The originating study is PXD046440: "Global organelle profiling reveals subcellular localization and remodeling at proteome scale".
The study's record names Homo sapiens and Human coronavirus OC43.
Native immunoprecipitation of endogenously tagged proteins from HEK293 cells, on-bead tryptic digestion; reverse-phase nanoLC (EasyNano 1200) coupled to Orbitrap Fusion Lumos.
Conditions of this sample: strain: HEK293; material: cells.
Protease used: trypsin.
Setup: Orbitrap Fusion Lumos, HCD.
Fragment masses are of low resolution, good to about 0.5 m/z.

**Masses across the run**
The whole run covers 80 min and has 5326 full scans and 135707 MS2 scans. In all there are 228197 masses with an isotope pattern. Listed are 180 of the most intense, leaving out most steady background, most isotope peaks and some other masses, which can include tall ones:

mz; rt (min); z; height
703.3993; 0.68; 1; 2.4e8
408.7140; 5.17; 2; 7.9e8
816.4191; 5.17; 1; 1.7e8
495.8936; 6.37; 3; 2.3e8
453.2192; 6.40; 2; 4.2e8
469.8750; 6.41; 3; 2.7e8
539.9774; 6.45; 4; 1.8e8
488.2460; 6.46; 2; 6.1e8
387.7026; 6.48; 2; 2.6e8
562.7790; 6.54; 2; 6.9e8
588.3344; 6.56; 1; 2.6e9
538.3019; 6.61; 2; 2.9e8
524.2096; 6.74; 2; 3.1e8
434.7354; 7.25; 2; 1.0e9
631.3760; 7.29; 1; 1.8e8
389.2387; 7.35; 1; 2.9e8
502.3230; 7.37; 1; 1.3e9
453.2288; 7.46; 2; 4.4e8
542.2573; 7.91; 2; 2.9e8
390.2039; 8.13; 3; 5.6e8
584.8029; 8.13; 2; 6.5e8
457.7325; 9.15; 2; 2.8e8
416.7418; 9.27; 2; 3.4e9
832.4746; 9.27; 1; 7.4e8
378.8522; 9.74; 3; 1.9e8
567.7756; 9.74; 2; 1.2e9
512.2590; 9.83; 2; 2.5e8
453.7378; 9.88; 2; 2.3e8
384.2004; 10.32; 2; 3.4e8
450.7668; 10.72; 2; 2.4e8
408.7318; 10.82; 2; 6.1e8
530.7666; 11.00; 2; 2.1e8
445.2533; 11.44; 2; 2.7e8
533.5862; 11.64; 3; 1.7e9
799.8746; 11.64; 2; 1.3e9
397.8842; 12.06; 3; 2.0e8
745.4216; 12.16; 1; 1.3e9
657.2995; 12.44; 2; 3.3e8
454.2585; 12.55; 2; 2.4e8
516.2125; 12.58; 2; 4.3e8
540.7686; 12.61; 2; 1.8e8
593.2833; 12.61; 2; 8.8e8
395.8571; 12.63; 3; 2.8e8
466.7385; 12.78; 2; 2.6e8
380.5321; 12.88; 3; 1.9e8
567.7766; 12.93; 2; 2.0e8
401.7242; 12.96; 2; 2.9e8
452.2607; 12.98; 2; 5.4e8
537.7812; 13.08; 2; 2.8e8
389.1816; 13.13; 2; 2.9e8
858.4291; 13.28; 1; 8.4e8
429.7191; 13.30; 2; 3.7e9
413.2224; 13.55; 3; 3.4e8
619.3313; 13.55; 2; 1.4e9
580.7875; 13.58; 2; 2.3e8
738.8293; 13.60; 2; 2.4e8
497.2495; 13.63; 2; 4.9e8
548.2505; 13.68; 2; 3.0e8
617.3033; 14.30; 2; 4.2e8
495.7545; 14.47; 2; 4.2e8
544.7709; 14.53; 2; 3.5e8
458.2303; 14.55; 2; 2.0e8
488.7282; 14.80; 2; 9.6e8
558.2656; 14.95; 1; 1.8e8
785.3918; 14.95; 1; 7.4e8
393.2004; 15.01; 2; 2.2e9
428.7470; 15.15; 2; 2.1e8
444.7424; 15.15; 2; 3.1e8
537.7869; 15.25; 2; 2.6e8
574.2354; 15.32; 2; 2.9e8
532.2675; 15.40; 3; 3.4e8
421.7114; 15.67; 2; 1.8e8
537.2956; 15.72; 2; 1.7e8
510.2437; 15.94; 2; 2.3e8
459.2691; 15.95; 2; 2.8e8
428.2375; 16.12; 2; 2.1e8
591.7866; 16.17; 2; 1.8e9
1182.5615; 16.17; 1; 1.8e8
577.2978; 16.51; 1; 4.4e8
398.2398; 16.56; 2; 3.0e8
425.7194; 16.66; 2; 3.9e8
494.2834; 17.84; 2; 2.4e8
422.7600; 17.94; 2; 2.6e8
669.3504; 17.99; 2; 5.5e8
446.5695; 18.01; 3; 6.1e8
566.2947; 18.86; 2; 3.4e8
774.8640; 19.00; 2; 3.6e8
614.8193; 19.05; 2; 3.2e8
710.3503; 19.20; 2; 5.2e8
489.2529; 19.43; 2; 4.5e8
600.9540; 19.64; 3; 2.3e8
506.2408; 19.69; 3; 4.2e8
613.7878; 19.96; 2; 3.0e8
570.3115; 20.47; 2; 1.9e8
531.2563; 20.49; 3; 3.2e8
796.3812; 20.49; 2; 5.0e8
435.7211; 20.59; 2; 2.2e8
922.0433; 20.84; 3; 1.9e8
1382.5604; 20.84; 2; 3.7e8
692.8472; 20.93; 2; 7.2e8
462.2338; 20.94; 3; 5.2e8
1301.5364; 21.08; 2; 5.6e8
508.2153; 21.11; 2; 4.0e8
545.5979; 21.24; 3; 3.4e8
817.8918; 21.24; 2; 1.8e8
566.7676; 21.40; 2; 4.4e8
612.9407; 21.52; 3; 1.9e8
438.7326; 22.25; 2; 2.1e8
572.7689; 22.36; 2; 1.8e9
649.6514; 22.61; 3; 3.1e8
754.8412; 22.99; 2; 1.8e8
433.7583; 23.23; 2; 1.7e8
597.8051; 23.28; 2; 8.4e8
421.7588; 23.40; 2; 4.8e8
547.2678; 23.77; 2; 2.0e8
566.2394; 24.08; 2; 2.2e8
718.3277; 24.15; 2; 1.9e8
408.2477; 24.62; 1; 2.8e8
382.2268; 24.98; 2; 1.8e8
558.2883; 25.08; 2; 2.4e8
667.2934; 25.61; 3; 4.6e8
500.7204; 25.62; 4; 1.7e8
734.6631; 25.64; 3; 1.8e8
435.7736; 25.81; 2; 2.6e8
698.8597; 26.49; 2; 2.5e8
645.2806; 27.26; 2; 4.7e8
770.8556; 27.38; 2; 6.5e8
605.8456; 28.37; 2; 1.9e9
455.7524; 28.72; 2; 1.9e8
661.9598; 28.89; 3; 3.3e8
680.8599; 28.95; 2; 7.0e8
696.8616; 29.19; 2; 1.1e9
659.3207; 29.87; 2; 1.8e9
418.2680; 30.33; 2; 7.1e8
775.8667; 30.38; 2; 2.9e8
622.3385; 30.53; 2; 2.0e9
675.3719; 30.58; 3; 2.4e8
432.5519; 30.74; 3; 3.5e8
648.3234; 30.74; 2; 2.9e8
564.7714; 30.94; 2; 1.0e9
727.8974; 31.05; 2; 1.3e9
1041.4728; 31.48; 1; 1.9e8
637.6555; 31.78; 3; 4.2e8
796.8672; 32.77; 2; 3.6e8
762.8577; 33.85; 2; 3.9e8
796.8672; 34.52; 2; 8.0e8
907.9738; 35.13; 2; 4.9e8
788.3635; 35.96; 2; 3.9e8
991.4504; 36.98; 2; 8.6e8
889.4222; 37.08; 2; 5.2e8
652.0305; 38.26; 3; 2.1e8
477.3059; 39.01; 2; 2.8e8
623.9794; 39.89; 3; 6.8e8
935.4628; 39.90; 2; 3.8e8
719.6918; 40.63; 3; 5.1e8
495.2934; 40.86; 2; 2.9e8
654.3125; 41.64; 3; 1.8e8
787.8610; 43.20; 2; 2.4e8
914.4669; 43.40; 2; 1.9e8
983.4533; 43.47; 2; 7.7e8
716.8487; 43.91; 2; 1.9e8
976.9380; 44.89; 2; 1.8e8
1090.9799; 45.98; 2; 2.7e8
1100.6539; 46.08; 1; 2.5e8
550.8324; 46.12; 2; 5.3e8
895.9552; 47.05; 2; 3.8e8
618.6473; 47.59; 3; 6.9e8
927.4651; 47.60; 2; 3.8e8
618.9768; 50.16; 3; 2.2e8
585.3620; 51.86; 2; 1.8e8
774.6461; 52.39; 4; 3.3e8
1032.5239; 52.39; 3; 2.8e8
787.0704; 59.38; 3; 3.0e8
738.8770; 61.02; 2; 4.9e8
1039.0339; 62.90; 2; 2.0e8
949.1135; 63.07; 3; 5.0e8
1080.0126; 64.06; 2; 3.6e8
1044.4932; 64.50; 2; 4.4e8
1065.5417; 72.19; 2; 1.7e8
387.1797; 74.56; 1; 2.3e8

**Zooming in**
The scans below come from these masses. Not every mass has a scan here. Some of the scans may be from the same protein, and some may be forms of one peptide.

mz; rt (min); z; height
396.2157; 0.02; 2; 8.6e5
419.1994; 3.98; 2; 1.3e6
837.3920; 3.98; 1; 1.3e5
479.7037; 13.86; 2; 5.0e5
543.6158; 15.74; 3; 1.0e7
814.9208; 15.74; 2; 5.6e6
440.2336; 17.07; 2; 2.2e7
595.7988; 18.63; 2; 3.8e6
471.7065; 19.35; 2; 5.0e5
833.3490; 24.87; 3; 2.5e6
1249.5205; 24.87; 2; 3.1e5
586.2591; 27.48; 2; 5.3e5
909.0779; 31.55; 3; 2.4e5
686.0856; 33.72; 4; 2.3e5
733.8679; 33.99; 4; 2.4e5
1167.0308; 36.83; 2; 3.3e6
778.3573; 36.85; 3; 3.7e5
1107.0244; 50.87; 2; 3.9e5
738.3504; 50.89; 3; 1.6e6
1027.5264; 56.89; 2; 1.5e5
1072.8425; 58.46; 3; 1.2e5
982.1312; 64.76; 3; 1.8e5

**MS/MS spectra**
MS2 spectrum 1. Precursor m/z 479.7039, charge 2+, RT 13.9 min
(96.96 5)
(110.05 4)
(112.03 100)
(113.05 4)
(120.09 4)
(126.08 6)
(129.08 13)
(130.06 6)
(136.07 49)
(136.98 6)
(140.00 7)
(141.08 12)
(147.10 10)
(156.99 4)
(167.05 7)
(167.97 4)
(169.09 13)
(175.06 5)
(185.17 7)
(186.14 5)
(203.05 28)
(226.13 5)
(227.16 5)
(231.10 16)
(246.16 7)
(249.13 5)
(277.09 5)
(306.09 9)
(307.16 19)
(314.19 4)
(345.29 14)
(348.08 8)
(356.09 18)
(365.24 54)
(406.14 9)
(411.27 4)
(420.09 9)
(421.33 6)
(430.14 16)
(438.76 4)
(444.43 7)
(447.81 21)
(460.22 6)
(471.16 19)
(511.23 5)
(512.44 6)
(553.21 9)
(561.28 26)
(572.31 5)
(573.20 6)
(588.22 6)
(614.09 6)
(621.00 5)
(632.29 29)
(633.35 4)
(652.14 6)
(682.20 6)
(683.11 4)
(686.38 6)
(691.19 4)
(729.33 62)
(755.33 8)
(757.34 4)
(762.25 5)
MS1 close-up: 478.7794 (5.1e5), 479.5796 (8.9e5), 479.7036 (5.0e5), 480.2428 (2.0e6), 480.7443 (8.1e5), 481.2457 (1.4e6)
Proposed peptide: M[+15.9949]EEFVC[+57.0215]K
Certainty: probable
Annotation:
(96.96 5) ?
(110.05 4) ?
(112.03 100) ?
(113.05 4) ?
(120.09 4) ?
(126.08 6) ?
(129.08 13) y1-18
(130.06 6) ?
(136.07 49) ?
(136.98 6) ?
(140.00 7) ?
(141.08 12) ?
(147.10 10) y1
(156.99 4) ?
(167.05 7) ?
(167.97 4) ?
(169.09 13) ?
(175.06 5) ?
(185.17 7) ?
(186.14 5) ?
(203.05 28) ?
(226.13 5) ?
(227.16 5) ?
(231.10 16) ?
(246.16 7) ?
(249.13 5) a2
(277.09 5) b2
(306.09 9) ?
(307.16 19) y2
(314.19 4) ?
(345.29 14) ?
(348.08 8) ?
(356.09 18) ?
(365.24 54) ?
(406.14 9) b3 or y3
(411.27 4) ?
(420.09 9) ?
(421.33 6) ?
(430.14 16) ?
(438.76 4) ?
(444.43 7) ?
(447.81 21) ?
(460.22 6) ?
(471.16 19) ?
(511.23 5) ?
(512.44 6) ?
(553.21 9) b4 or y4
(561.28 26) ?
(572.31 5) ?
(573.20 6) ?
(588.22 6) ?
(614.09 6) ?
(621.00 5) ?
(632.29 29) ?
(633.35 4) ?
(652.14 6) ?
(682.20 6) ?
(683.11 4) ?
(686.38 6) ?
(691.19 4) ?
(729.33 62) ?
(755.33 8) ?
(757.34 4) ?
(762.25 5) ?

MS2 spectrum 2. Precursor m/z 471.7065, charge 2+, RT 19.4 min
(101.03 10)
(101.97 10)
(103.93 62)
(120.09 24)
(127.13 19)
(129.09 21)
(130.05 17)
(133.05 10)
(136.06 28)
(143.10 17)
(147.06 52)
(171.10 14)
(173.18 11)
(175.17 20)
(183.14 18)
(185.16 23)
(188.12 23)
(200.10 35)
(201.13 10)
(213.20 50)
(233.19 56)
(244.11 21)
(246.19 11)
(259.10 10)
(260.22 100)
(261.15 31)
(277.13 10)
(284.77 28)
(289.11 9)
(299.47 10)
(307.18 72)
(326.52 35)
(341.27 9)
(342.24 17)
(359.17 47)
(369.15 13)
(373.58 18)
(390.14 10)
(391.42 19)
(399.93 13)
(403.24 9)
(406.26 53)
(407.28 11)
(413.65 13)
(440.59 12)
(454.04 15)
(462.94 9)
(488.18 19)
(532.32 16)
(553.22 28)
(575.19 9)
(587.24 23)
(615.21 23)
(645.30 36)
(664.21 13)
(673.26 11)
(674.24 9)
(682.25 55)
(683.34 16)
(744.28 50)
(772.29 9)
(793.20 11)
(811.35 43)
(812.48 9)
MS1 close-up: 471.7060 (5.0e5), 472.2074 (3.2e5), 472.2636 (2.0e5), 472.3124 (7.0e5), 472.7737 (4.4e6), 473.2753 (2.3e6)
Proposed peptide: MEEFVC[+57.0215]K
Certainty: confident
Annotation:
(101.03 10) ?
(101.97 10) ?
(103.93 62) ?
(120.09 24) Imm-F
(127.13 19) ?
(129.09 21) y1-18
(130.05 17) ?
(133.05 10) ?
(136.06 28) ?
(143.10 17) ?
(147.06 52) y1
(171.10 14) ?
(173.18 11) ?
(175.17 20) ?
(183.14 18) ?
(185.16 23) ?
(188.12 23) ?
(200.10 35) ?
(201.13 10) ?
(213.20 50) ?
(233.19 56) a2
(244.11 21) ?
(246.19 11) ?
(259.10 10) ?
(260.22 100) ?
(261.15 31) ?
(277.13 10) ?
(284.77 28) ?
(289.11 9) y2-18
(299.47 10) ?
(307.18 72) y2
(326.52 35) ?
(341.27 9) ?
(342.24 17) ?
(359.17 47) ?
(369.15 13) ?
(373.58 18) ?
(390.14 10) b3
(391.42 19) ?
(399.93 13) ?
(403.24 9) ?
(406.26 53) y3
(407.28 11) y3 13C
(413.65 13) ?
(440.59 12) ?
(454.04 15) ?
(462.94 9) p-18^2
(488.18 19) ?
(532.32 16) ?
(553.22 28) y4
(575.19 9) ?
(587.24 23) ?
(615.21 23) ?
(645.30 36) ?
(664.21 13) ?
(673.26 11) ?
(674.24 9) ?
(682.25 55) y5
(683.34 16) y5 13C
(744.28 50) ?
(772.29 9) ?
(793.20 11) ?
(811.35 43) y6
(812.48 9) y6 13C

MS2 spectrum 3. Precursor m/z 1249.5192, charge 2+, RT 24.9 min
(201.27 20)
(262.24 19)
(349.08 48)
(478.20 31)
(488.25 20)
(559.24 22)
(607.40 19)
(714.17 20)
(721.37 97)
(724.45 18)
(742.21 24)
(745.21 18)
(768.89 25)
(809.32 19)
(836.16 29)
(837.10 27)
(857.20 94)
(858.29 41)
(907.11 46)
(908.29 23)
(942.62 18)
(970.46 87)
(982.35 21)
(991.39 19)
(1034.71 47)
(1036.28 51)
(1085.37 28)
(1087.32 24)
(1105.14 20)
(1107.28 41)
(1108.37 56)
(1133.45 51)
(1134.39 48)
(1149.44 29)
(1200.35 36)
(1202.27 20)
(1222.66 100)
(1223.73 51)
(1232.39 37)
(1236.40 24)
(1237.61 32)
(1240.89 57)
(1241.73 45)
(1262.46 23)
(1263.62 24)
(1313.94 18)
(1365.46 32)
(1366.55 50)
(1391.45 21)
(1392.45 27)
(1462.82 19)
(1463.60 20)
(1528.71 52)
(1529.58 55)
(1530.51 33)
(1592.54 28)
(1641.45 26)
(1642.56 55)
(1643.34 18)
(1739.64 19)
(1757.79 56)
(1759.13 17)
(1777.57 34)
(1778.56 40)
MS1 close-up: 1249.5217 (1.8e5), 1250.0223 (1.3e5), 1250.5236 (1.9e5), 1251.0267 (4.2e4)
Proposed peptide: VTETSSHDIYEEAEADNEESDK
Certainty: confident
Annotation:
(201.27 20) b2
(262.24 19) y2
(349.08 48) y3
(478.20 31) y4
(488.25 20) ?
(559.24 22) ?
(607.40 19) y5
(714.17 20) a7
(721.37 97) y6
(724.45 18) ?
(742.21 24) b7
(745.21 18) ?
(768.89 25) ?
(809.32 19) ?
(836.16 29) y7
(837.10 27) ?
(857.20 94) b8
(858.29 41) b8 13C
(907.11 46) y8
(908.29 23) y8 13C
(942.62 18) ?
(970.46 87) b9
(982.35 21) ?
(991.39 19) ?
(1034.71 47) y18^2
(1036.28 51) y9
(1085.37 28) y19^2
(1087.32 24) ?
(1105.14 20) ?
(1107.28 41) y10
(1108.37 56) ?
(1133.45 51) b10
(1134.39 48) ?
(1149.44 29) y20^2
(1200.35 36) y21^2
(1202.27 20) ?
(1222.66 100) ?
(1223.73 51) ?
(1232.39 37) ?
(1236.40 24) y11
(1237.61 32) ?
(1240.89 57) ?
(1241.73 45) ?
(1262.46 23) b11
(1263.62 24) ?
(1313.94 18) ?
(1365.46 32) y12
(1366.55 50) ?
(1391.45 21) b12
(1392.45 27) ?
(1462.82 19) ?
(1463.60 20) ?
(1528.71 52) y13
(1529.58 55) y13 13C
(1530.51 33) ?
(1592.54 28) ?
(1641.45 26) y14
(1642.56 55) ?
(1643.34 18) ?
(1739.64 19) y15-17
(1757.79 56) ?
(1759.13 17) ?
(1777.57 34) b16
(1778.56 40) b16 13C

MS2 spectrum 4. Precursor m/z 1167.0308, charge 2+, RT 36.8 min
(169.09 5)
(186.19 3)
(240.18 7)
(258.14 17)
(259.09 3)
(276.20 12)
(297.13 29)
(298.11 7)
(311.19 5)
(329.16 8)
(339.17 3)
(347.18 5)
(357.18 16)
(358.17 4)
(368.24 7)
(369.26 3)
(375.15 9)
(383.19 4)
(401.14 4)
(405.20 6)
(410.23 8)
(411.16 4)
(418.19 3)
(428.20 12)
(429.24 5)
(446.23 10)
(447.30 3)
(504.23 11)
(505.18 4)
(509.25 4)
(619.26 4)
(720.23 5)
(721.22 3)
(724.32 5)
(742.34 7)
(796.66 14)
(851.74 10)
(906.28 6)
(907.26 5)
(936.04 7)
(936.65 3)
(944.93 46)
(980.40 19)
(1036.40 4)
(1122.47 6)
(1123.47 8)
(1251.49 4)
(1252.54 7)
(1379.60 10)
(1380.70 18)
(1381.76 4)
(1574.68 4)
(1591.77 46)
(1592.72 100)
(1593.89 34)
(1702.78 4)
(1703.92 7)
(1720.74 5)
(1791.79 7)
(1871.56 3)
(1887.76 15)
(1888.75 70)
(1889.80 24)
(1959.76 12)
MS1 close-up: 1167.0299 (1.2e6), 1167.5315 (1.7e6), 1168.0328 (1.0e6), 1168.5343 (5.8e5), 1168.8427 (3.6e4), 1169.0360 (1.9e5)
Proposed peptide: SSTVAPAQPDGAESEWTDVETR
Certainty: confident
Annotation:
(169.09 5) ?
(186.19 3) ?
(240.18 7) ?
(258.14 17) b3-18 or y2-18
(259.09 3) ?
(276.20 12) y2 or b3
(297.13 29) ?
(298.11 7) ?
(311.19 5) ?
(329.16 8) ?
(339.17 3) ?
(347.18 5) a4
(357.18 16) b4-18
(358.17 4) ?
(368.24 7) ?
(369.26 3) ?
(375.15 9) b4
(383.19 4) ?
(401.14 4) ?
(405.20 6) y3
(410.23 8) ?
(411.16 4) ?
(418.19 3) a5
(428.20 12) b5-18
(429.24 5) ?
(446.23 10) b5
(447.30 3) b5 13C
(504.23 11) y4
(505.18 4) y4 13C
(509.25 4) ?
(619.26 4) y5
(720.23 5) y6
(721.22 3) y6 13C
(724.32 5) b8-18
(742.34 7) b8
(796.66 14) y14^2
(851.74 10) ?
(906.28 6) y7
(907.26 5) y7 13C
(936.04 7) ?
(936.65 3) ?
(944.93 46) ?
(980.40 19) y18^2
(1036.40 4) ?
(1122.47 6) y9
(1123.47 8) y21^2
(1251.49 4) y10
(1252.54 7) ?
(1379.60 10) y12
(1380.70 18) ?
(1381.76 4) ?
(1574.68 4) y14-17
(1591.77 46) y14
(1592.72 100) ?
(1593.89 34) ?
(1702.78 4) y15-17
(1703.92 7) ?
(1720.74 5) ?
(1791.79 7) ?
(1871.56 3) ?
(1887.76 15) y17
(1888.75 70) ?
(1889.80 24) ?
(1959.76 12) ?

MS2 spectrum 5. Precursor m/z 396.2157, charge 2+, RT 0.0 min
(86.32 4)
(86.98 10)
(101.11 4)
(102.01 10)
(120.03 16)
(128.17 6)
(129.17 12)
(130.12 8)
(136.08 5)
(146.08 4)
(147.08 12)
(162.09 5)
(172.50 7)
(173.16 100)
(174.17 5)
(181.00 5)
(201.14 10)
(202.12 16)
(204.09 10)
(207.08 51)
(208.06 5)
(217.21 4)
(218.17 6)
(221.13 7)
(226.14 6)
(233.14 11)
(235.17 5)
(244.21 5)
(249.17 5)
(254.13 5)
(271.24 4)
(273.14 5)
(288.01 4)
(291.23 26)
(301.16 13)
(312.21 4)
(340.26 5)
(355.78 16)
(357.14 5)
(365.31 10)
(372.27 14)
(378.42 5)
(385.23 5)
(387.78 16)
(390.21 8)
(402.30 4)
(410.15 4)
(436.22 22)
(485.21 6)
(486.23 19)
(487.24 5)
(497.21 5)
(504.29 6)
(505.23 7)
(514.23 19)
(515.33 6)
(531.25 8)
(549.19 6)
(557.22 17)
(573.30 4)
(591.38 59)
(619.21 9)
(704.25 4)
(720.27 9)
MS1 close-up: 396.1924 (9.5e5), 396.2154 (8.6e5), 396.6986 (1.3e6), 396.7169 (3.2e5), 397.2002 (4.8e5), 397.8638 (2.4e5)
Proposed peptide: SISNVSGK
Certainty: confident
Annotation:
(86.32 4) ?
(86.98 10) ?
(101.11 4) ?
(102.01 10) ?
(120.03 16) ?
(128.17 6) ?
(129.17 12) y1-18
(130.12 8) ?
(136.08 5) ?
(146.08 4) ?
(147.08 12) y1
(162.09 5) ?
(172.50 7) ?
(173.16 100) a2
(174.17 5) ?
(181.00 5) ?
(201.14 10) b2
(202.12 16) ?
(204.09 10) y2
(207.08 51) ?
(208.06 5) ?
(217.21 4) ?
(218.17 6) ?
(221.13 7) ?
(226.14 6) ?
(233.14 11) ?
(235.17 5) ?
(244.21 5) ?
(249.17 5) ?
(254.13 5) ?
(271.24 4) ?
(273.14 5) y3-18
(288.01 4) ?
(291.23 26) y3
(301.16 13) ?
(312.21 4) ?
(340.26 5) ?
(355.78 16) ?
(357.14 5) ?
(365.31 10) ?
(372.27 14) y4-18
(378.42 5) ?
(385.23 5) b4-17
(387.78 16) ?
(390.21 8) y4
(402.30 4) b4
(410.15 4) ?
(436.22 22) ?
(485.21 6) ?
(486.23 19) y5-18
(487.24 5) ?
(497.21 5) ?
(504.29 6) y5
(505.23 7) ?
(514.23 19) ?
(515.33 6) ?
(531.25 8) ?
(549.19 6) ?
(557.22 17) ?
(573.30 4) y6-18
(591.38 59) y6
(619.21 9) ?
(704.25 4) ?
(720.27 9) ?

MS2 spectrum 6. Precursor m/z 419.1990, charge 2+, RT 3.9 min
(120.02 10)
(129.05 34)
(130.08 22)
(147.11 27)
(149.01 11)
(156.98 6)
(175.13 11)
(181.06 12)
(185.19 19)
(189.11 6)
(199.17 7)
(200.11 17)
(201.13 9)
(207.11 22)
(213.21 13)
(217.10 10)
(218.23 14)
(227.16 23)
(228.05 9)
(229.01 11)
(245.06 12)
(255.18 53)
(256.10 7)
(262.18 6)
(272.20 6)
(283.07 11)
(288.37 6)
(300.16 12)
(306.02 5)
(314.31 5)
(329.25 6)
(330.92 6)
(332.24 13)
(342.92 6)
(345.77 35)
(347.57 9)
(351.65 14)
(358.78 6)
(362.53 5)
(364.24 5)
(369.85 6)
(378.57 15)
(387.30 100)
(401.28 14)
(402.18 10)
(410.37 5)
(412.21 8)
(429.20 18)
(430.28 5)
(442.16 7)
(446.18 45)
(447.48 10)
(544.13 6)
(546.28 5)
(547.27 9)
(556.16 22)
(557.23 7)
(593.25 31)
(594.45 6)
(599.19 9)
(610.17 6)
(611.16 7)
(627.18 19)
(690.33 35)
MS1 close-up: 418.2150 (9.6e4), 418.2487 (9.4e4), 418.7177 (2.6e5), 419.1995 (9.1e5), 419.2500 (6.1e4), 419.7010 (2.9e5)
Proposed peptide: M[+15.9949]PFNNAK
Certainty: confident
Annotation:
(120.02 10) ?
(129.05 34) y1-18
(130.08 22) ?
(147.11 27) y1
(149.01 11) ?
(156.98 6) ?
(175.13 11) ?
(181.06 12) ?
(185.19 19) ?
(189.11 6) ?
(199.17 7) ?
(200.11 17) y2-18
(201.13 9) ?
(207.11 22) ?
(213.21 13) ?
(217.10 10) a2
(218.23 14) y2
(227.16 23) ?
(228.05 9) ?
(229.01 11) ?
(245.06 12) b2
(255.18 53) ?
(256.10 7) ?
(262.18 6) ?
(272.20 6) ?
(283.07 11) ?
(288.37 6) ?
(300.16 12) ?
(306.02 5) ?
(314.31 5) ?
(329.25 6) ?
(330.92 6) ?
(332.24 13) y3
(342.92 6) ?
(345.77 35) y6^2
(347.57 9) ?
(351.65 14) ?
(358.78 6) ?
(362.53 5) ?
(364.24 5) a3
(369.85 6) ?
(378.57 15) ?
(387.30 100) ?
(401.28 14) ?
(402.18 10) ?
(410.37 5) ?
(412.21 8) ?
(429.20 18) y4-17
(430.28 5) y4-17 13C
(442.16 7) ?
(446.18 45) y4
(447.48 10) ?
(544.13 6) ?
(546.28 5) ?
(547.27 9) ?
(556.16 22) ?
(557.23 7) ?
(593.25 31) y5
(594.45 6) ?
(599.19 9) ?
(610.17 6) ?
(611.16 7) ?
(627.18 19) ?
(690.33 35) y6

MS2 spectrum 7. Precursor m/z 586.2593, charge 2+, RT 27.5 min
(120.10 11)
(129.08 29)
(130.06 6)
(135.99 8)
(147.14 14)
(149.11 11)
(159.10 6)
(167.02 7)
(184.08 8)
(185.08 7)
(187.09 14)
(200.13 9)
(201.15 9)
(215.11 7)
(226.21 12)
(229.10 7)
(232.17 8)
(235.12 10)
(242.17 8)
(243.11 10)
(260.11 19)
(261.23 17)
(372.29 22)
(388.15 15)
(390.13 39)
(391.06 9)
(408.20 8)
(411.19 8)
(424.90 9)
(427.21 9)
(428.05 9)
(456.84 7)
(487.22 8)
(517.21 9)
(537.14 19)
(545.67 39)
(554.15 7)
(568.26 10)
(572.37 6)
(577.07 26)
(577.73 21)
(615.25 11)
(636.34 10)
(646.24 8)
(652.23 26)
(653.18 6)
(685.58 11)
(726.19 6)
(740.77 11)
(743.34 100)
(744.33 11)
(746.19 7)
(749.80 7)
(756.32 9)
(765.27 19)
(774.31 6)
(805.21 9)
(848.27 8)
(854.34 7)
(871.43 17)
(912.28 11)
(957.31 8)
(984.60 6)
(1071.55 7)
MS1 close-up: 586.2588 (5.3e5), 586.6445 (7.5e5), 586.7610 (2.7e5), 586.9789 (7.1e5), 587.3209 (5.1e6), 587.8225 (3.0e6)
Proposed peptide: QMM[+15.9949]IDEFNK
Certainty: confident
Annotation:
(120.10 11) Imm-F
(129.08 29) y1-18
(130.06 6) ?
(135.99 8) ?
(147.14 14) y1
(149.11 11) ?
(159.10 6) ?
(167.02 7) ?
(184.08 8) ?
(185.08 7) ?
(187.09 14) ?
(200.13 9) ?
(201.15 9) ?
(215.11 7) ?
(226.21 12) ?
(229.10 7) ?
(232.17 8) a2
(235.12 10) ?
(242.17 8) b2-18
(243.11 10) b2-17 or y2-18
(260.11 19) b2
(261.23 17) ?
(372.29 22) ?
(388.15 15) ?
(390.13 39) y3-18 or b3-17
(391.06 9) ?
(408.20 8) y3
(411.19 8) ?
(424.90 9) ?
(427.21 9) ?
(428.05 9) ?
(456.84 7) y7^2
(487.22 8) ?
(517.21 9) ?
(537.14 19) y4
(545.67 39) ?
(554.15 7) ?
(568.26 10) ?
(572.37 6) ?
(577.07 26) p-18^2
(577.73 21) ?
(615.25 11) ?
(636.34 10) ?
(646.24 8) ?
(652.23 26) y5
(653.18 6) y5 13C
(685.58 11) ?
(726.19 6) ?
(740.77 11) ?
(743.34 100) ?
(744.33 11) ?
(746.19 7) b6-18
(749.80 7) ?
(756.32 9) ?
(765.27 19) y6
(774.31 6) ?
(805.21 9) ?
(848.27 8) ?
(854.34 7) ?
(871.43 17) ?
(912.28 11) y7
(957.31 8) ?
(984.60 6) ?
(1071.55 7) ?

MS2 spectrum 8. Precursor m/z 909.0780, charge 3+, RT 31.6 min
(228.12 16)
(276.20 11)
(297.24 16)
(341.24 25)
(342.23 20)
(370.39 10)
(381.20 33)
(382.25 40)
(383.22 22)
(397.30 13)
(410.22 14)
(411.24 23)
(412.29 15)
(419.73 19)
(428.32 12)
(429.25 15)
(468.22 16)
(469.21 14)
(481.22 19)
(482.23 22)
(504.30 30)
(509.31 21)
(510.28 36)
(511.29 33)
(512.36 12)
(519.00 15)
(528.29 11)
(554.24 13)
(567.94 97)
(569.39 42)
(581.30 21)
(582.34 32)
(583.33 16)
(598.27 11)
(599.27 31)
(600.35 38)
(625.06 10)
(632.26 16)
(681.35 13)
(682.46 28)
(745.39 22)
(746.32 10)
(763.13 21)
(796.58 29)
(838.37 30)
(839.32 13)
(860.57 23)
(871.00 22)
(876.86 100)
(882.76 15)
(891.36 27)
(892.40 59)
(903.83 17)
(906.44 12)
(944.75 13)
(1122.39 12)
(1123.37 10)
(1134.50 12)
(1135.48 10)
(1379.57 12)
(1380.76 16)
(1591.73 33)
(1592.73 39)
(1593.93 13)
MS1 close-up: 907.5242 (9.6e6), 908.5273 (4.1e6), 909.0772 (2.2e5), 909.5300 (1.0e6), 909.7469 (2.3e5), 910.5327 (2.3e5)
Proposed peptide: RRSS[+79.9663]TVAPAQPDGAESEWTDVETR
Certainty: possible
Not ruled out: RRS[+79.9663]STVAPAQPDGAESEWTDVETR, unlikely; RRSST[+79.9663]VAPAQPDGAESEWTDVETR, unlikely
Annotation (top candidate):
(228.12 16) ?
(276.20 11) y2
(297.24 16) ?
(341.24 25) ?
(342.23 20) ?
(370.39 10) ?
(381.20 33) ?
(382.25 40) b3-18
(383.22 22) ?
(397.30 13) ?
(410.22 14) ?
(411.24 23) ?
(412.29 15) ?
(419.73 19) b7^2 or b8-98^2
(428.32 12) ?
(429.25 15) ?
(468.22 16) b8^2
(469.21 14) ?
(481.22 19) ?
(482.23 22) ?
(504.30 30) y4
(509.31 21) ?
(510.28 36) ?
(511.29 33) ?
(512.36 12) ?
(519.00 15) b10-98^2
(528.29 11) ?
(554.24 13) ?
(567.94 97) b10^2
(569.39 42) ?
(581.30 21) ?
(582.34 32) ?
(583.33 16) ?
(598.27 11) ?
(599.27 31) ?
(600.35 38) ?
(625.06 10) b12-98^2
(632.26 16) ?
(681.35 13) y12-18^2
(682.46 28) ?
(745.39 22) ?
(746.32 10) ?
(763.13 21) ?
(796.58 29) y14^2
(838.37 30) b7
(839.32 13) b7 13C
(860.57 23) y15^2
(871.00 22) ?
(876.86 100) p-98^3
(882.76 15) ?
(891.36 27) ?
(892.40 59) ?
(903.83 17) ?
(906.44 12) y7
(944.75 13) y17^2
(1122.39 12) y9
(1123.37 10) y9 13C
(1134.50 12) b10
(1135.48 10) b10 13C
(1379.57 12) y12
(1380.76 16) ?
(1591.73 33) y14
(1592.73 39) b16-98
(1593.93 13) b16-98 13C

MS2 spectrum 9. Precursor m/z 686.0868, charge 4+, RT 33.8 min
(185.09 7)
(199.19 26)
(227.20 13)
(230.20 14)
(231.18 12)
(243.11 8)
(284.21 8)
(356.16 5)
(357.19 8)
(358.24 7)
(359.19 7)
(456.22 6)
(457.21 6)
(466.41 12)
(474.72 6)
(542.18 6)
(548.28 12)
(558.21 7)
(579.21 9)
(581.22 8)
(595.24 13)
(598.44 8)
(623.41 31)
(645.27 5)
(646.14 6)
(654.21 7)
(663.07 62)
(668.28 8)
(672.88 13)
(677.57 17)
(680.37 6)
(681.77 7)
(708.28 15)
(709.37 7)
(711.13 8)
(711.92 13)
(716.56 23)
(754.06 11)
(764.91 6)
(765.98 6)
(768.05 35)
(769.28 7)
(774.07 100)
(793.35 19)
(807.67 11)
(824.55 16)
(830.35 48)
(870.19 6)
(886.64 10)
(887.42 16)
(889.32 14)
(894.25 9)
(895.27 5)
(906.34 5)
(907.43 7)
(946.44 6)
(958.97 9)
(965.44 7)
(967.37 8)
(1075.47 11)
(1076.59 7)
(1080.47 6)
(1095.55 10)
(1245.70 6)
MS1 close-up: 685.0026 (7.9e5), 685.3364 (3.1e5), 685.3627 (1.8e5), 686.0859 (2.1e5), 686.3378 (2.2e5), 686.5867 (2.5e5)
Proposed peptide: RGDNDSHQGDLEPILEASVLSSHHK
Certainty: confident
Annotation:
(185.09 7) ?
(199.19 26) ?
(227.20 13) ?
(230.20 14) ?
(231.18 12) ?
(243.11 8) ?
(284.21 8) y2
(356.16 5) ?
(357.19 8) ?
(358.24 7) ?
(359.19 7) ?
(456.22 6) ?
(457.21 6) ?
(466.41 12) ?
(474.72 6) ?
(542.18 6) ?
(548.28 12) ?
(558.21 7) b5
(579.21 9) ?
(581.22 8) ?
(595.24 13) y5
(598.44 8) b11^2
(623.41 31) ?
(645.27 5) b6
(646.14 6) ?
(654.21 7) ?
(663.07 62) b12^2
(668.28 8) ?
(672.88 13) ?
(677.57 17) ?
(680.37 6) ?
(681.77 7) p-18^4
(708.28 15) y6
(709.37 7) ?
(711.13 8) b13^2
(711.92 13) ?
(716.56 23) b20^3
(754.06 11) ?
(764.91 6) y14-18^2
(765.98 6) ?
(768.05 35) b14^2
(769.28 7) ?
(774.07 100) y14^2
(793.35 19) ?
(807.67 11) ?
(824.55 16) b15^2
(830.35 48) y15^2
(870.19 6) ?
(886.64 10) ?
(887.42 16) ?
(889.32 14) b16^2
(894.25 9) y8
(895.27 5) y8 13C
(906.34 5) ?
(907.43 7) y17-18^2
(946.44 6) ?
(958.97 9) b18-18^2
(965.44 7) y9
(967.37 8) b9
(1075.47 11) ?
(1076.59 7) ?
(1080.47 6) ?
(1095.55 10) ?
(1245.70 6) ?

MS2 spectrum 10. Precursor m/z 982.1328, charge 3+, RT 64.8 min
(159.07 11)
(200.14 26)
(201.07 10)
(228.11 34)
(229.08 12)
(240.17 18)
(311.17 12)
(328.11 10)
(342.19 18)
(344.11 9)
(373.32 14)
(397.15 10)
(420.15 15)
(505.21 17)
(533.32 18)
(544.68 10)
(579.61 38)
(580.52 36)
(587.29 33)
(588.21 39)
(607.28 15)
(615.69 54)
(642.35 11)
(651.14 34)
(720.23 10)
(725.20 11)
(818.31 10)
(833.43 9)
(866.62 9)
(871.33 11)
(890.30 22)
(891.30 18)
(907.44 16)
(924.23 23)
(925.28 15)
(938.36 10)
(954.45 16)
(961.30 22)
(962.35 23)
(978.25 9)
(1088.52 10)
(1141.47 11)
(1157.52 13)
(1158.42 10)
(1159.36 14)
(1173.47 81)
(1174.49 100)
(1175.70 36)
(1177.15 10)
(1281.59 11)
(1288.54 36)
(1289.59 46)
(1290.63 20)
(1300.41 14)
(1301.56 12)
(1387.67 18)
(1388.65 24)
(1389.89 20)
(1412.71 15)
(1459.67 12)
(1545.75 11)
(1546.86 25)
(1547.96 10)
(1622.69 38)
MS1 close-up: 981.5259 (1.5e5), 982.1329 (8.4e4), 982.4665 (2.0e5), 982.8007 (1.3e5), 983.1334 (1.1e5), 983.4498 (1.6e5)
Proposed peptide: NLNYFSNAYAAAVSAVDPDAGNGELC[+57.0215]IK
Certainty: confident
Annotation:
(159.07 11) ?
(200.14 26) a2
(201.07 10) ?
(228.11 34) b2
(229.08 12) ?
(240.17 18) ?
(311.17 12) ?
(328.11 10) ?
(342.19 18) b3
(344.11 9) ?
(373.32 14) ?
(397.15 10) ?
(420.15 15) y3
(505.21 17) b4
(533.32 18) y4
(544.68 10) ?
(579.61 38) b10^2
(580.52 36) ?
(587.29 33) y11^2
(588.21 39) ?
(607.28 15) ?
(615.69 54) ?
(642.35 11) ?
(651.14 34) ?
(720.23 10) ?
(725.20 11) ?
(818.31 10) ?
(833.43 9) y7
(866.62 9) ?
(871.33 11) ?
(890.30 22) y8
(891.30 18) ?
(907.44 16) ?
(924.23 23) b8
(925.28 15) b8 13C
(938.36 10) ?
(954.45 16) ?
(961.30 22) y9
(962.35 23) ?
(978.25 9) ?
(1088.52 10) ?
(1141.47 11) b10-17
(1157.52 13) ?
(1158.42 10) ?
(1159.36 14) ?
(1173.47 81) y11
(1174.49 100) ?
(1175.70 36) ?
(1177.15 10) ?
(1281.59 11) ?
(1288.54 36) y12
(1289.59 46) ?
(1290.63 20) ?
(1300.41 14) b12
(1301.56 12) b12 13C
(1387.67 18) y13
(1388.65 24) ?
(1389.89 20) ?
(1412.71 15) ?
(1459.67 12) ?
(1545.75 11) y15
(1546.86 25) ?
(1547.96 10) ?
(1622.69 38) ?

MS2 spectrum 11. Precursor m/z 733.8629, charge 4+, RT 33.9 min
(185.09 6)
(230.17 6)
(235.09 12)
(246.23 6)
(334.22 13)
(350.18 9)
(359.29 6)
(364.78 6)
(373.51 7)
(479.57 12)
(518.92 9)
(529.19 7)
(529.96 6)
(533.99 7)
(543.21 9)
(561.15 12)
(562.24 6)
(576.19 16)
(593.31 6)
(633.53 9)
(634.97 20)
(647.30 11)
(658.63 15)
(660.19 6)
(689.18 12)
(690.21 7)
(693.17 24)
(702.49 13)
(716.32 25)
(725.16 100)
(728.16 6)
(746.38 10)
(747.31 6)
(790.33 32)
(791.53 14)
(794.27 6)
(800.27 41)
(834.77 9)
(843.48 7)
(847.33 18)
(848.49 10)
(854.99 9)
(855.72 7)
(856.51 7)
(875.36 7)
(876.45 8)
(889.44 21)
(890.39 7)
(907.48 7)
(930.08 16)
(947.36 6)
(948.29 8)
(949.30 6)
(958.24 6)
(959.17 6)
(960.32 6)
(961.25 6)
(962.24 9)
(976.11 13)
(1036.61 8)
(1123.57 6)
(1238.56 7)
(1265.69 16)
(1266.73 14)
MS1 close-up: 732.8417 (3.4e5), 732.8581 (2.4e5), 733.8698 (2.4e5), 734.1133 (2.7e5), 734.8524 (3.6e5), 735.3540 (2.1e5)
Proposed peptide: PASNM[+15.9949]QTETVMQPHVPHAITVSVANEK
Certainty: probable
Annotation:
(185.09 6) ?
(230.17 6) ?
(235.09 12) ?
(246.23 6) ?
(334.22 13) ?
(350.18 9) ?
(359.29 6) ?
(364.78 6) ?
(373.51 7) ?
(479.57 12) ?
(518.92 9) ?
(529.19 7) ?
(529.96 6) ?
(533.99 7) ?
(543.21 9) y5-17
(561.15 12) ?
(562.24 6) ?
(576.19 16) ?
(593.31 6) ?
(633.53 9) y12^2
(634.97 20) b17^3
(647.30 11) y6
(658.63 15) ?
(660.19 6) ?
(689.18 12) ?
(690.21 7) ?
(693.17 24) ?
(702.49 13) ?
(716.32 25) b13^2
(725.16 100) ?
(728.16 6) ?
(746.38 10) y7 or b7
(747.31 6) ?
(790.33 32) ?
(791.53 14) ?
(794.27 6) ?
(800.27 41) y15^2
(834.77 9) b15^2
(843.48 7) ?
(847.33 18) y8
(848.49 10) y8 13C
(854.99 9) y16-18^2 or y23^3
(855.72 7) ?
(856.51 7) ?
(875.36 7) b8
(876.45 8) ?
(889.44 21) ?
(890.39 7) ?
(907.48 7) ?
(930.08 16) ?
(947.36 6) ?
(948.29 8) a9
(949.30 6) ?
(958.24 6) ?
(959.17 6) ?
(960.32 6) ?
(961.25 6) ?
(962.24 9) ?
(976.11 13) ?
(1036.61 8) ?
(1123.57 6) ?
(1238.56 7) ?
(1265.69 16) y12
(1266.73 14) y12 13C

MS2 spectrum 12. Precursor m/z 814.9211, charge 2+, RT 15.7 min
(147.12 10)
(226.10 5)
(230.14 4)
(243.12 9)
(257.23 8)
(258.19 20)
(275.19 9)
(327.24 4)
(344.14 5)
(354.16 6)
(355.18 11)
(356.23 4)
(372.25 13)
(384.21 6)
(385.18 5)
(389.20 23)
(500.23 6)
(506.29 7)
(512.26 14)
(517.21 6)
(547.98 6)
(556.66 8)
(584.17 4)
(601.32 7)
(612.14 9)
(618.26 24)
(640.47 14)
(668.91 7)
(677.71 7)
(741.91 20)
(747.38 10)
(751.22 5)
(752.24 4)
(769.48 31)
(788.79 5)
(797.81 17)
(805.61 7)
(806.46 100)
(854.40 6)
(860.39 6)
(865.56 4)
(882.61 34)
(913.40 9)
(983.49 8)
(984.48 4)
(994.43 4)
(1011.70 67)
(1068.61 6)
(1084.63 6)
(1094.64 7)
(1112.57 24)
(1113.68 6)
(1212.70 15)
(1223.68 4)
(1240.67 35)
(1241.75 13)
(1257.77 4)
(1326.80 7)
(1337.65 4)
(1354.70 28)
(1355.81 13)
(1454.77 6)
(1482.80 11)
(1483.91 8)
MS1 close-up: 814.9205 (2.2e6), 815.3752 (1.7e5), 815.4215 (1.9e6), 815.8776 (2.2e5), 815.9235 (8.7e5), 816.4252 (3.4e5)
Proposed peptide: RNLQQELETQNQK
Certainty: confident
Annotation:
(147.12 10) y1
(226.10 5) ?
(230.14 4) ?
(243.12 9) a2
(257.23 8) y2-18
(258.19 20) y2-17
(275.19 9) y2
(327.24 4) ?
(344.14 5) ?
(354.16 6) ?
(355.18 11) ?
(356.23 4) ?
(372.25 13) y3-17
(384.21 6) b3
(385.18 5) ?
(389.20 23) y3
(500.23 6) y4-17
(506.29 7) b8^2
(512.26 14) b4
(517.21 6) y4
(547.98 6) ?
(556.66 8) ?
(584.17 4) ?
(601.32 7) y5-17
(612.14 9) ?
(618.26 24) y5
(640.47 14) b5
(668.91 7) ?
(677.71 7) ?
(741.91 20) b12^2
(747.38 10) y6
(751.22 5) ?
(752.24 4) ?
(769.48 31) b6
(788.79 5) ?
(797.81 17) ?
(805.61 7) ?
(806.46 100) ?
(854.40 6) ?
(860.39 6) y7
(865.56 4) b7-17
(882.61 34) b7
(913.40 9) ?
(983.49 8) a8
(984.48 4) ?
(994.43 4) b8-17
(1011.70 67) b8
(1068.61 6) ?
(1084.63 6) a9
(1094.64 7) b9-18
(1112.57 24) b9
(1113.68 6) b9 13C
(1212.70 15) a10
(1223.68 4) b10-17
(1240.67 35) b10
(1241.75 13) b10 13C
(1257.77 4) ?
(1326.80 7) a11
(1337.65 4) b11-17
(1354.70 28) b11
(1355.81 13) b11 13C
(1454.77 6) ?
(1482.80 11) b12
(1483.91 8) b12 13C

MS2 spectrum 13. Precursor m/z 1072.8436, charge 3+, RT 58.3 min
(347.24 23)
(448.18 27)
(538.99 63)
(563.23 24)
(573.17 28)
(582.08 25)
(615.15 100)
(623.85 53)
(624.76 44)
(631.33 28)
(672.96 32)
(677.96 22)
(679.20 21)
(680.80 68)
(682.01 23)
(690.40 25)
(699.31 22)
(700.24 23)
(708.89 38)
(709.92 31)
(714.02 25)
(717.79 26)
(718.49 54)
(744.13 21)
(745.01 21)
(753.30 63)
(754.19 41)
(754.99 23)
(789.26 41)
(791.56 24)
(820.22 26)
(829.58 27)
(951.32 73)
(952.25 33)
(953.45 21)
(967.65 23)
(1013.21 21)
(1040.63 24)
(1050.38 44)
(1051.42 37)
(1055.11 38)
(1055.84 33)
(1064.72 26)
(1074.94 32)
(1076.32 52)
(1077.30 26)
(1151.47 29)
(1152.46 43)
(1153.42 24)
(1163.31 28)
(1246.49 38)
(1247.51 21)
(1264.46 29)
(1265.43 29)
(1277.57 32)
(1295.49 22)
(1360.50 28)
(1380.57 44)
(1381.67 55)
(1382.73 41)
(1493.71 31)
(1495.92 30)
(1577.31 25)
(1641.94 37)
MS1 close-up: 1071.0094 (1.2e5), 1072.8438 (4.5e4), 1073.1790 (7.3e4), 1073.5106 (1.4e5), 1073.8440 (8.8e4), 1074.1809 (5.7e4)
Proposed peptide: [+57.0215]-GQFHEYQESTIGAAFLTQTVC[+57.0215]LDDTTVK
Certainty: possible
Not ruled out: GQFH[+57.0215]EYQESTIGAAFLTQTVC[+57.0215]LDDTTVK, unlikely
Annotation (top candidate):
(347.24 23) y3
(448.18 27) y4
(538.99 63) b8^2
(563.23 24) y5
(573.17 28) ?
(582.08 25) b9^2
(615.15 100) ?
(623.85 53) ?
(624.76 44) ?
(631.33 28) ?
(672.96 32) ?
(677.96 22) ?
(679.20 21) ?
(680.80 68) ?
(682.01 23) ?
(690.40 25) ?
(699.31 22) ?
(700.24 23) ?
(708.89 38) ?
(709.92 31) ?
(714.02 25) ?
(717.79 26) b12^2
(718.49 54) ?
(744.13 21) ?
(745.01 21) ?
(753.30 63) b13^2
(754.19 41) ?
(754.99 23) ?
(789.26 41) b14^2
(791.56 24) y7
(820.22 26) ?
(829.58 27) ?
(951.32 73) y8
(952.25 33) y8 13C
(953.45 21) ?
(967.65 23) ?
(1013.21 21) ?
(1040.63 24) ?
(1050.38 44) y9
(1051.42 37) y9 13C
(1055.11 38) ?
(1055.84 33) ?
(1064.72 26) ?
(1074.94 32) b19-18^2
(1076.32 52) b8
(1077.30 26) b8 13C
(1151.47 29) y10
(1152.46 43) ?
(1153.42 24) ?
(1163.31 28) b9
(1246.49 38) b10-18
(1247.51 21) b10-18 13C
(1264.46 29) b10
(1265.43 29) b10 13C
(1277.57 32) ?
(1295.49 22) ?
(1360.50 28) b11-17
(1380.57 44) y12
(1381.67 55) ?
(1382.73 41) ?
(1493.71 31) y13
(1495.92 30) ?
(1577.31 25) ?
(1641.94 37) ?

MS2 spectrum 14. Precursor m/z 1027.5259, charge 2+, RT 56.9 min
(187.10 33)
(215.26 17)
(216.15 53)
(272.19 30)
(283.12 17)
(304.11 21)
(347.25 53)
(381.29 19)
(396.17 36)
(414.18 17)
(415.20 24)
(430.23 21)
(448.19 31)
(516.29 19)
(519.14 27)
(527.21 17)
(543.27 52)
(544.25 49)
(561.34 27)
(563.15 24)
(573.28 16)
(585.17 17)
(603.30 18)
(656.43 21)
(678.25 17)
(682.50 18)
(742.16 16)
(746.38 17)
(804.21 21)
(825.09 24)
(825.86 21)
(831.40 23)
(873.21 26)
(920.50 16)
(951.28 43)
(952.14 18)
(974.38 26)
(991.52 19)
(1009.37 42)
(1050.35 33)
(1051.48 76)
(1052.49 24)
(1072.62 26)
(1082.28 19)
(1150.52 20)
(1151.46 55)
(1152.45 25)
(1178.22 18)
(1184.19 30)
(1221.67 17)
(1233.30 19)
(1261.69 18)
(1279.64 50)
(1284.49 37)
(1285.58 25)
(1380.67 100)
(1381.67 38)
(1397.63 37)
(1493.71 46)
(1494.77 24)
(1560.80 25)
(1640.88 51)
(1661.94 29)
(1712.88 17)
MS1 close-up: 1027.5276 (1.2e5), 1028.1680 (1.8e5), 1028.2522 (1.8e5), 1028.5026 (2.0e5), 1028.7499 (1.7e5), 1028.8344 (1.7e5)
Proposed peptide: TIGAAFLTQTVC[+57.0215]LDDTTVK
Certainty: confident
Annotation:
(187.10 33) a2
(215.26 17) b2
(216.15 53) ?
(272.19 30) b3
(283.12 17) ?
(304.11 21) ?
(347.25 53) y3
(381.29 19) ?
(396.17 36) b5-18
(414.18 17) b5
(415.20 24) ?
(430.23 21) y4-18
(448.19 31) y4
(516.29 19) ?
(519.14 27) ?
(527.21 17) ?
(543.27 52) b6-18
(544.25 49) ?
(561.34 27) b6
(563.15 24) y5
(573.28 16) ?
(585.17 17) ?
(603.30 18) ?
(656.43 21) b7-18
(678.25 17) y6
(682.50 18) ?
(742.16 16) ?
(746.38 17) ?
(804.21 21) ?
(825.09 24) ?
(825.86 21) ?
(831.40 23) ?
(873.21 26) ?
(920.50 16) y17^2
(951.28 43) y8
(952.14 18) y8 13C
(974.38 26) ?
(991.52 19) ?
(1009.37 42) ?
(1050.35 33) y9
(1051.48 76) ?
(1052.49 24) ?
(1072.62 26) ?
(1082.28 19) ?
(1150.52 20) ?
(1151.46 55) y10
(1152.45 25) y10 13C
(1178.22 18) ?
(1184.19 30) ?
(1221.67 17) ?
(1233.30 19) ?
(1261.69 18) y11-18
(1279.64 50) y11
(1284.49 37) ?
(1285.58 25) ?
(1380.67 100) y12
(1381.67 38) y12 13C
(1397.63 37) ?
(1493.71 46) y13
(1494.77 24) y13 13C
(1560.80 25) ?
(1640.88 51) y14
(1661.94 29) ?
(1712.88 17) ?

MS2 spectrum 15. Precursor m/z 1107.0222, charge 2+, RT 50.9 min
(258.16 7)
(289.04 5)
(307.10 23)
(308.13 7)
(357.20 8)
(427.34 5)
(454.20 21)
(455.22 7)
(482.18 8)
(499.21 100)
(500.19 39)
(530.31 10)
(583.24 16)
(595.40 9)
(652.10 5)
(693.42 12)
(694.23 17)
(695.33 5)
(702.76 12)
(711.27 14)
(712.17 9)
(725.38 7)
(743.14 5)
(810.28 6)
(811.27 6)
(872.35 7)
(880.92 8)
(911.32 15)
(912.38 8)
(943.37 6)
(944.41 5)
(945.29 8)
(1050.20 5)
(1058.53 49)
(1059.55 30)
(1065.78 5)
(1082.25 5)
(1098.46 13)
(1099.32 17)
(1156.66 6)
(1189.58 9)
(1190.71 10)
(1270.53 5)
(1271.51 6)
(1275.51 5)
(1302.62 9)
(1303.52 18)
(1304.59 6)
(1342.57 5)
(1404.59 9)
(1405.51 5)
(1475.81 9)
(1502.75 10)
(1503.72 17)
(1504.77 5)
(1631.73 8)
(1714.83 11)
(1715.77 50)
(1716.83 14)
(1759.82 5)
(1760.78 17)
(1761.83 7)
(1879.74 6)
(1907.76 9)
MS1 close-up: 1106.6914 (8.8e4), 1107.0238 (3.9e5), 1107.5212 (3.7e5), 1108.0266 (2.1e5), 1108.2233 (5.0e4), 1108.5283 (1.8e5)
Proposed peptide: RQVDPEFADMITVQEFC[+57.0215]K
Certainty: confident
Annotation:
(258.16 7) ?
(289.04 5) y2-18
(307.10 23) y2
(308.13 7) ?
(357.20 8) ?
(427.34 5) ?
(454.20 21) y3
(455.22 7) y3 13C
(482.18 8) b4-17
(499.21 100) b4
(500.19 39) b4 13C
(530.31 10) ?
(583.24 16) y4
(595.40 9) b10^2
(652.10 5) ?
(693.42 12) b12-18^2 or y5-18
(694.23 17) y5-17
(695.33 5) y5-17 13C
(702.76 12) ?
(711.27 14) y5
(712.17 9) ?
(725.38 7) b6
(743.14 5) ?
(810.28 6) y6
(811.27 6) ?
(872.35 7) b7
(880.92 8) ?
(911.32 15) y7
(912.38 8) y7 13C
(943.37 6) b8
(944.41 5) ?
(945.29 8) ?
(1050.20 5) ?
(1058.53 49) b9
(1059.55 30) b9 13C
(1065.78 5) ?
(1082.25 5) ?
(1098.46 13) ?
(1099.32 17) ?
(1156.66 6) ?
(1189.58 9) b10
(1190.71 10) ?
(1270.53 5) y10
(1271.51 6) ?
(1275.51 5) ?
(1302.62 9) b11
(1303.52 18) ?
(1304.59 6) ?
(1342.57 5) ?
(1404.59 9) ?
(1405.51 5) ?
(1475.81 9) ?
(1502.75 10) b13
(1503.72 17) ?
(1504.77 5) ?
(1631.73 8) ?
(1714.83 11) y14
(1715.77 50) ?
(1716.83 14) ?
(1759.82 5) b15
(1760.78 17) ?
(1761.83 7) ?
(1879.74 6) ?
(1907.76 9) ?

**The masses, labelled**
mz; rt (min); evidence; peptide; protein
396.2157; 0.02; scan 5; SISNVSGK; TAF2
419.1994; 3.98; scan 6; M[+15.9949]PFNNAK; MAP7D3
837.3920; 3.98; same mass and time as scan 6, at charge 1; M[+15.9949]PFNNAK; MAP7D3
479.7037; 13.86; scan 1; M[+15.9949]EEFVC[+57.0215]K; ADIPOR2
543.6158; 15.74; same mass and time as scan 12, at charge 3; RNLQQELETQNQK; KIF23
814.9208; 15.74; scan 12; RNLQQELETQNQK; KIF23
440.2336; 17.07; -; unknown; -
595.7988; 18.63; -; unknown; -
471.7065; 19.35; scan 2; MEEFVC[+57.0215]K; ADIPOR2
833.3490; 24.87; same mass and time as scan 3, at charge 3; VTETSSHDIYEEAEADNEESDK; MAP7D3
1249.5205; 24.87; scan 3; VTETSSHDIYEEAEADNEESDK; MAP7D3
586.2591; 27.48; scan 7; QMM[+15.9949]IDEFNK; KIF23
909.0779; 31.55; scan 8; RRSS[+79.9663]TVAPAQPDGAESEWTDVETR (site uncertain); KIF23
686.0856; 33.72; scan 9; RGDNDSHQGDLEPILEASVLSSHHK; ADIPOR2
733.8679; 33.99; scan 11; PASNM[+15.9949]QTETVMQPHVPHAITVSVANEK; KIF23
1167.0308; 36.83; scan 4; SSTVAPAQPDGAESEWTDVETR; KIF23
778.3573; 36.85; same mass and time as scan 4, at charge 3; SSTVAPAQPDGAESEWTDVETR; KIF23
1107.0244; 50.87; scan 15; RQVDPEFADMITVQEFC[+57.0215]K; KIF23
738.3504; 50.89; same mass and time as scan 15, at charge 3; RQVDPEFADMITVQEFC[+57.0215]K; KIF23
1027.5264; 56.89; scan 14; TIGAAFLTQTVC[+57.0215]LDDTTVK; RAB5C (or a close relative)
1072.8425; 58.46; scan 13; [+57.0215]-GQFHEYQESTIGAAFLTQTVC[+57.0215]LDDTTVK (uncertain); RAB5C, if the peptide is right
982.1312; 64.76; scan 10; NLNYFSNAYAAAVSAVDPDAGNGELC[+57.0215]IK; TAF2

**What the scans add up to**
- Scans 1, 2 and 9: 2 peptides of Adiponectin receptor protein 2 (ADIPOR2, Q86V24). These scans cover residues 32-56 and 91-97 of its 386 residues.
- Scans 3 and 6: 2 peptides of MAP7 domain-containing protein 3 (MAP7D3, Q8IWC1). These scans cover residues 732-753 and 776-782 of its 876 residues.
- Scans 4, 7, 8, 11, 12 and 15: 6 peptides of Kinesin-like protein KIF23 (KIF23, Q02241). These scans cover residues 189-206, 509-517, 587-599, 824-850 and 909-932 of its 960 residues.
- Scans 5 and 10: 2 peptides of Transcription initiation factor TFIID subunit 2 (TAF2, Q6P1X5). These scans cover residues 102-129 and 506-513 of its 1199 residues.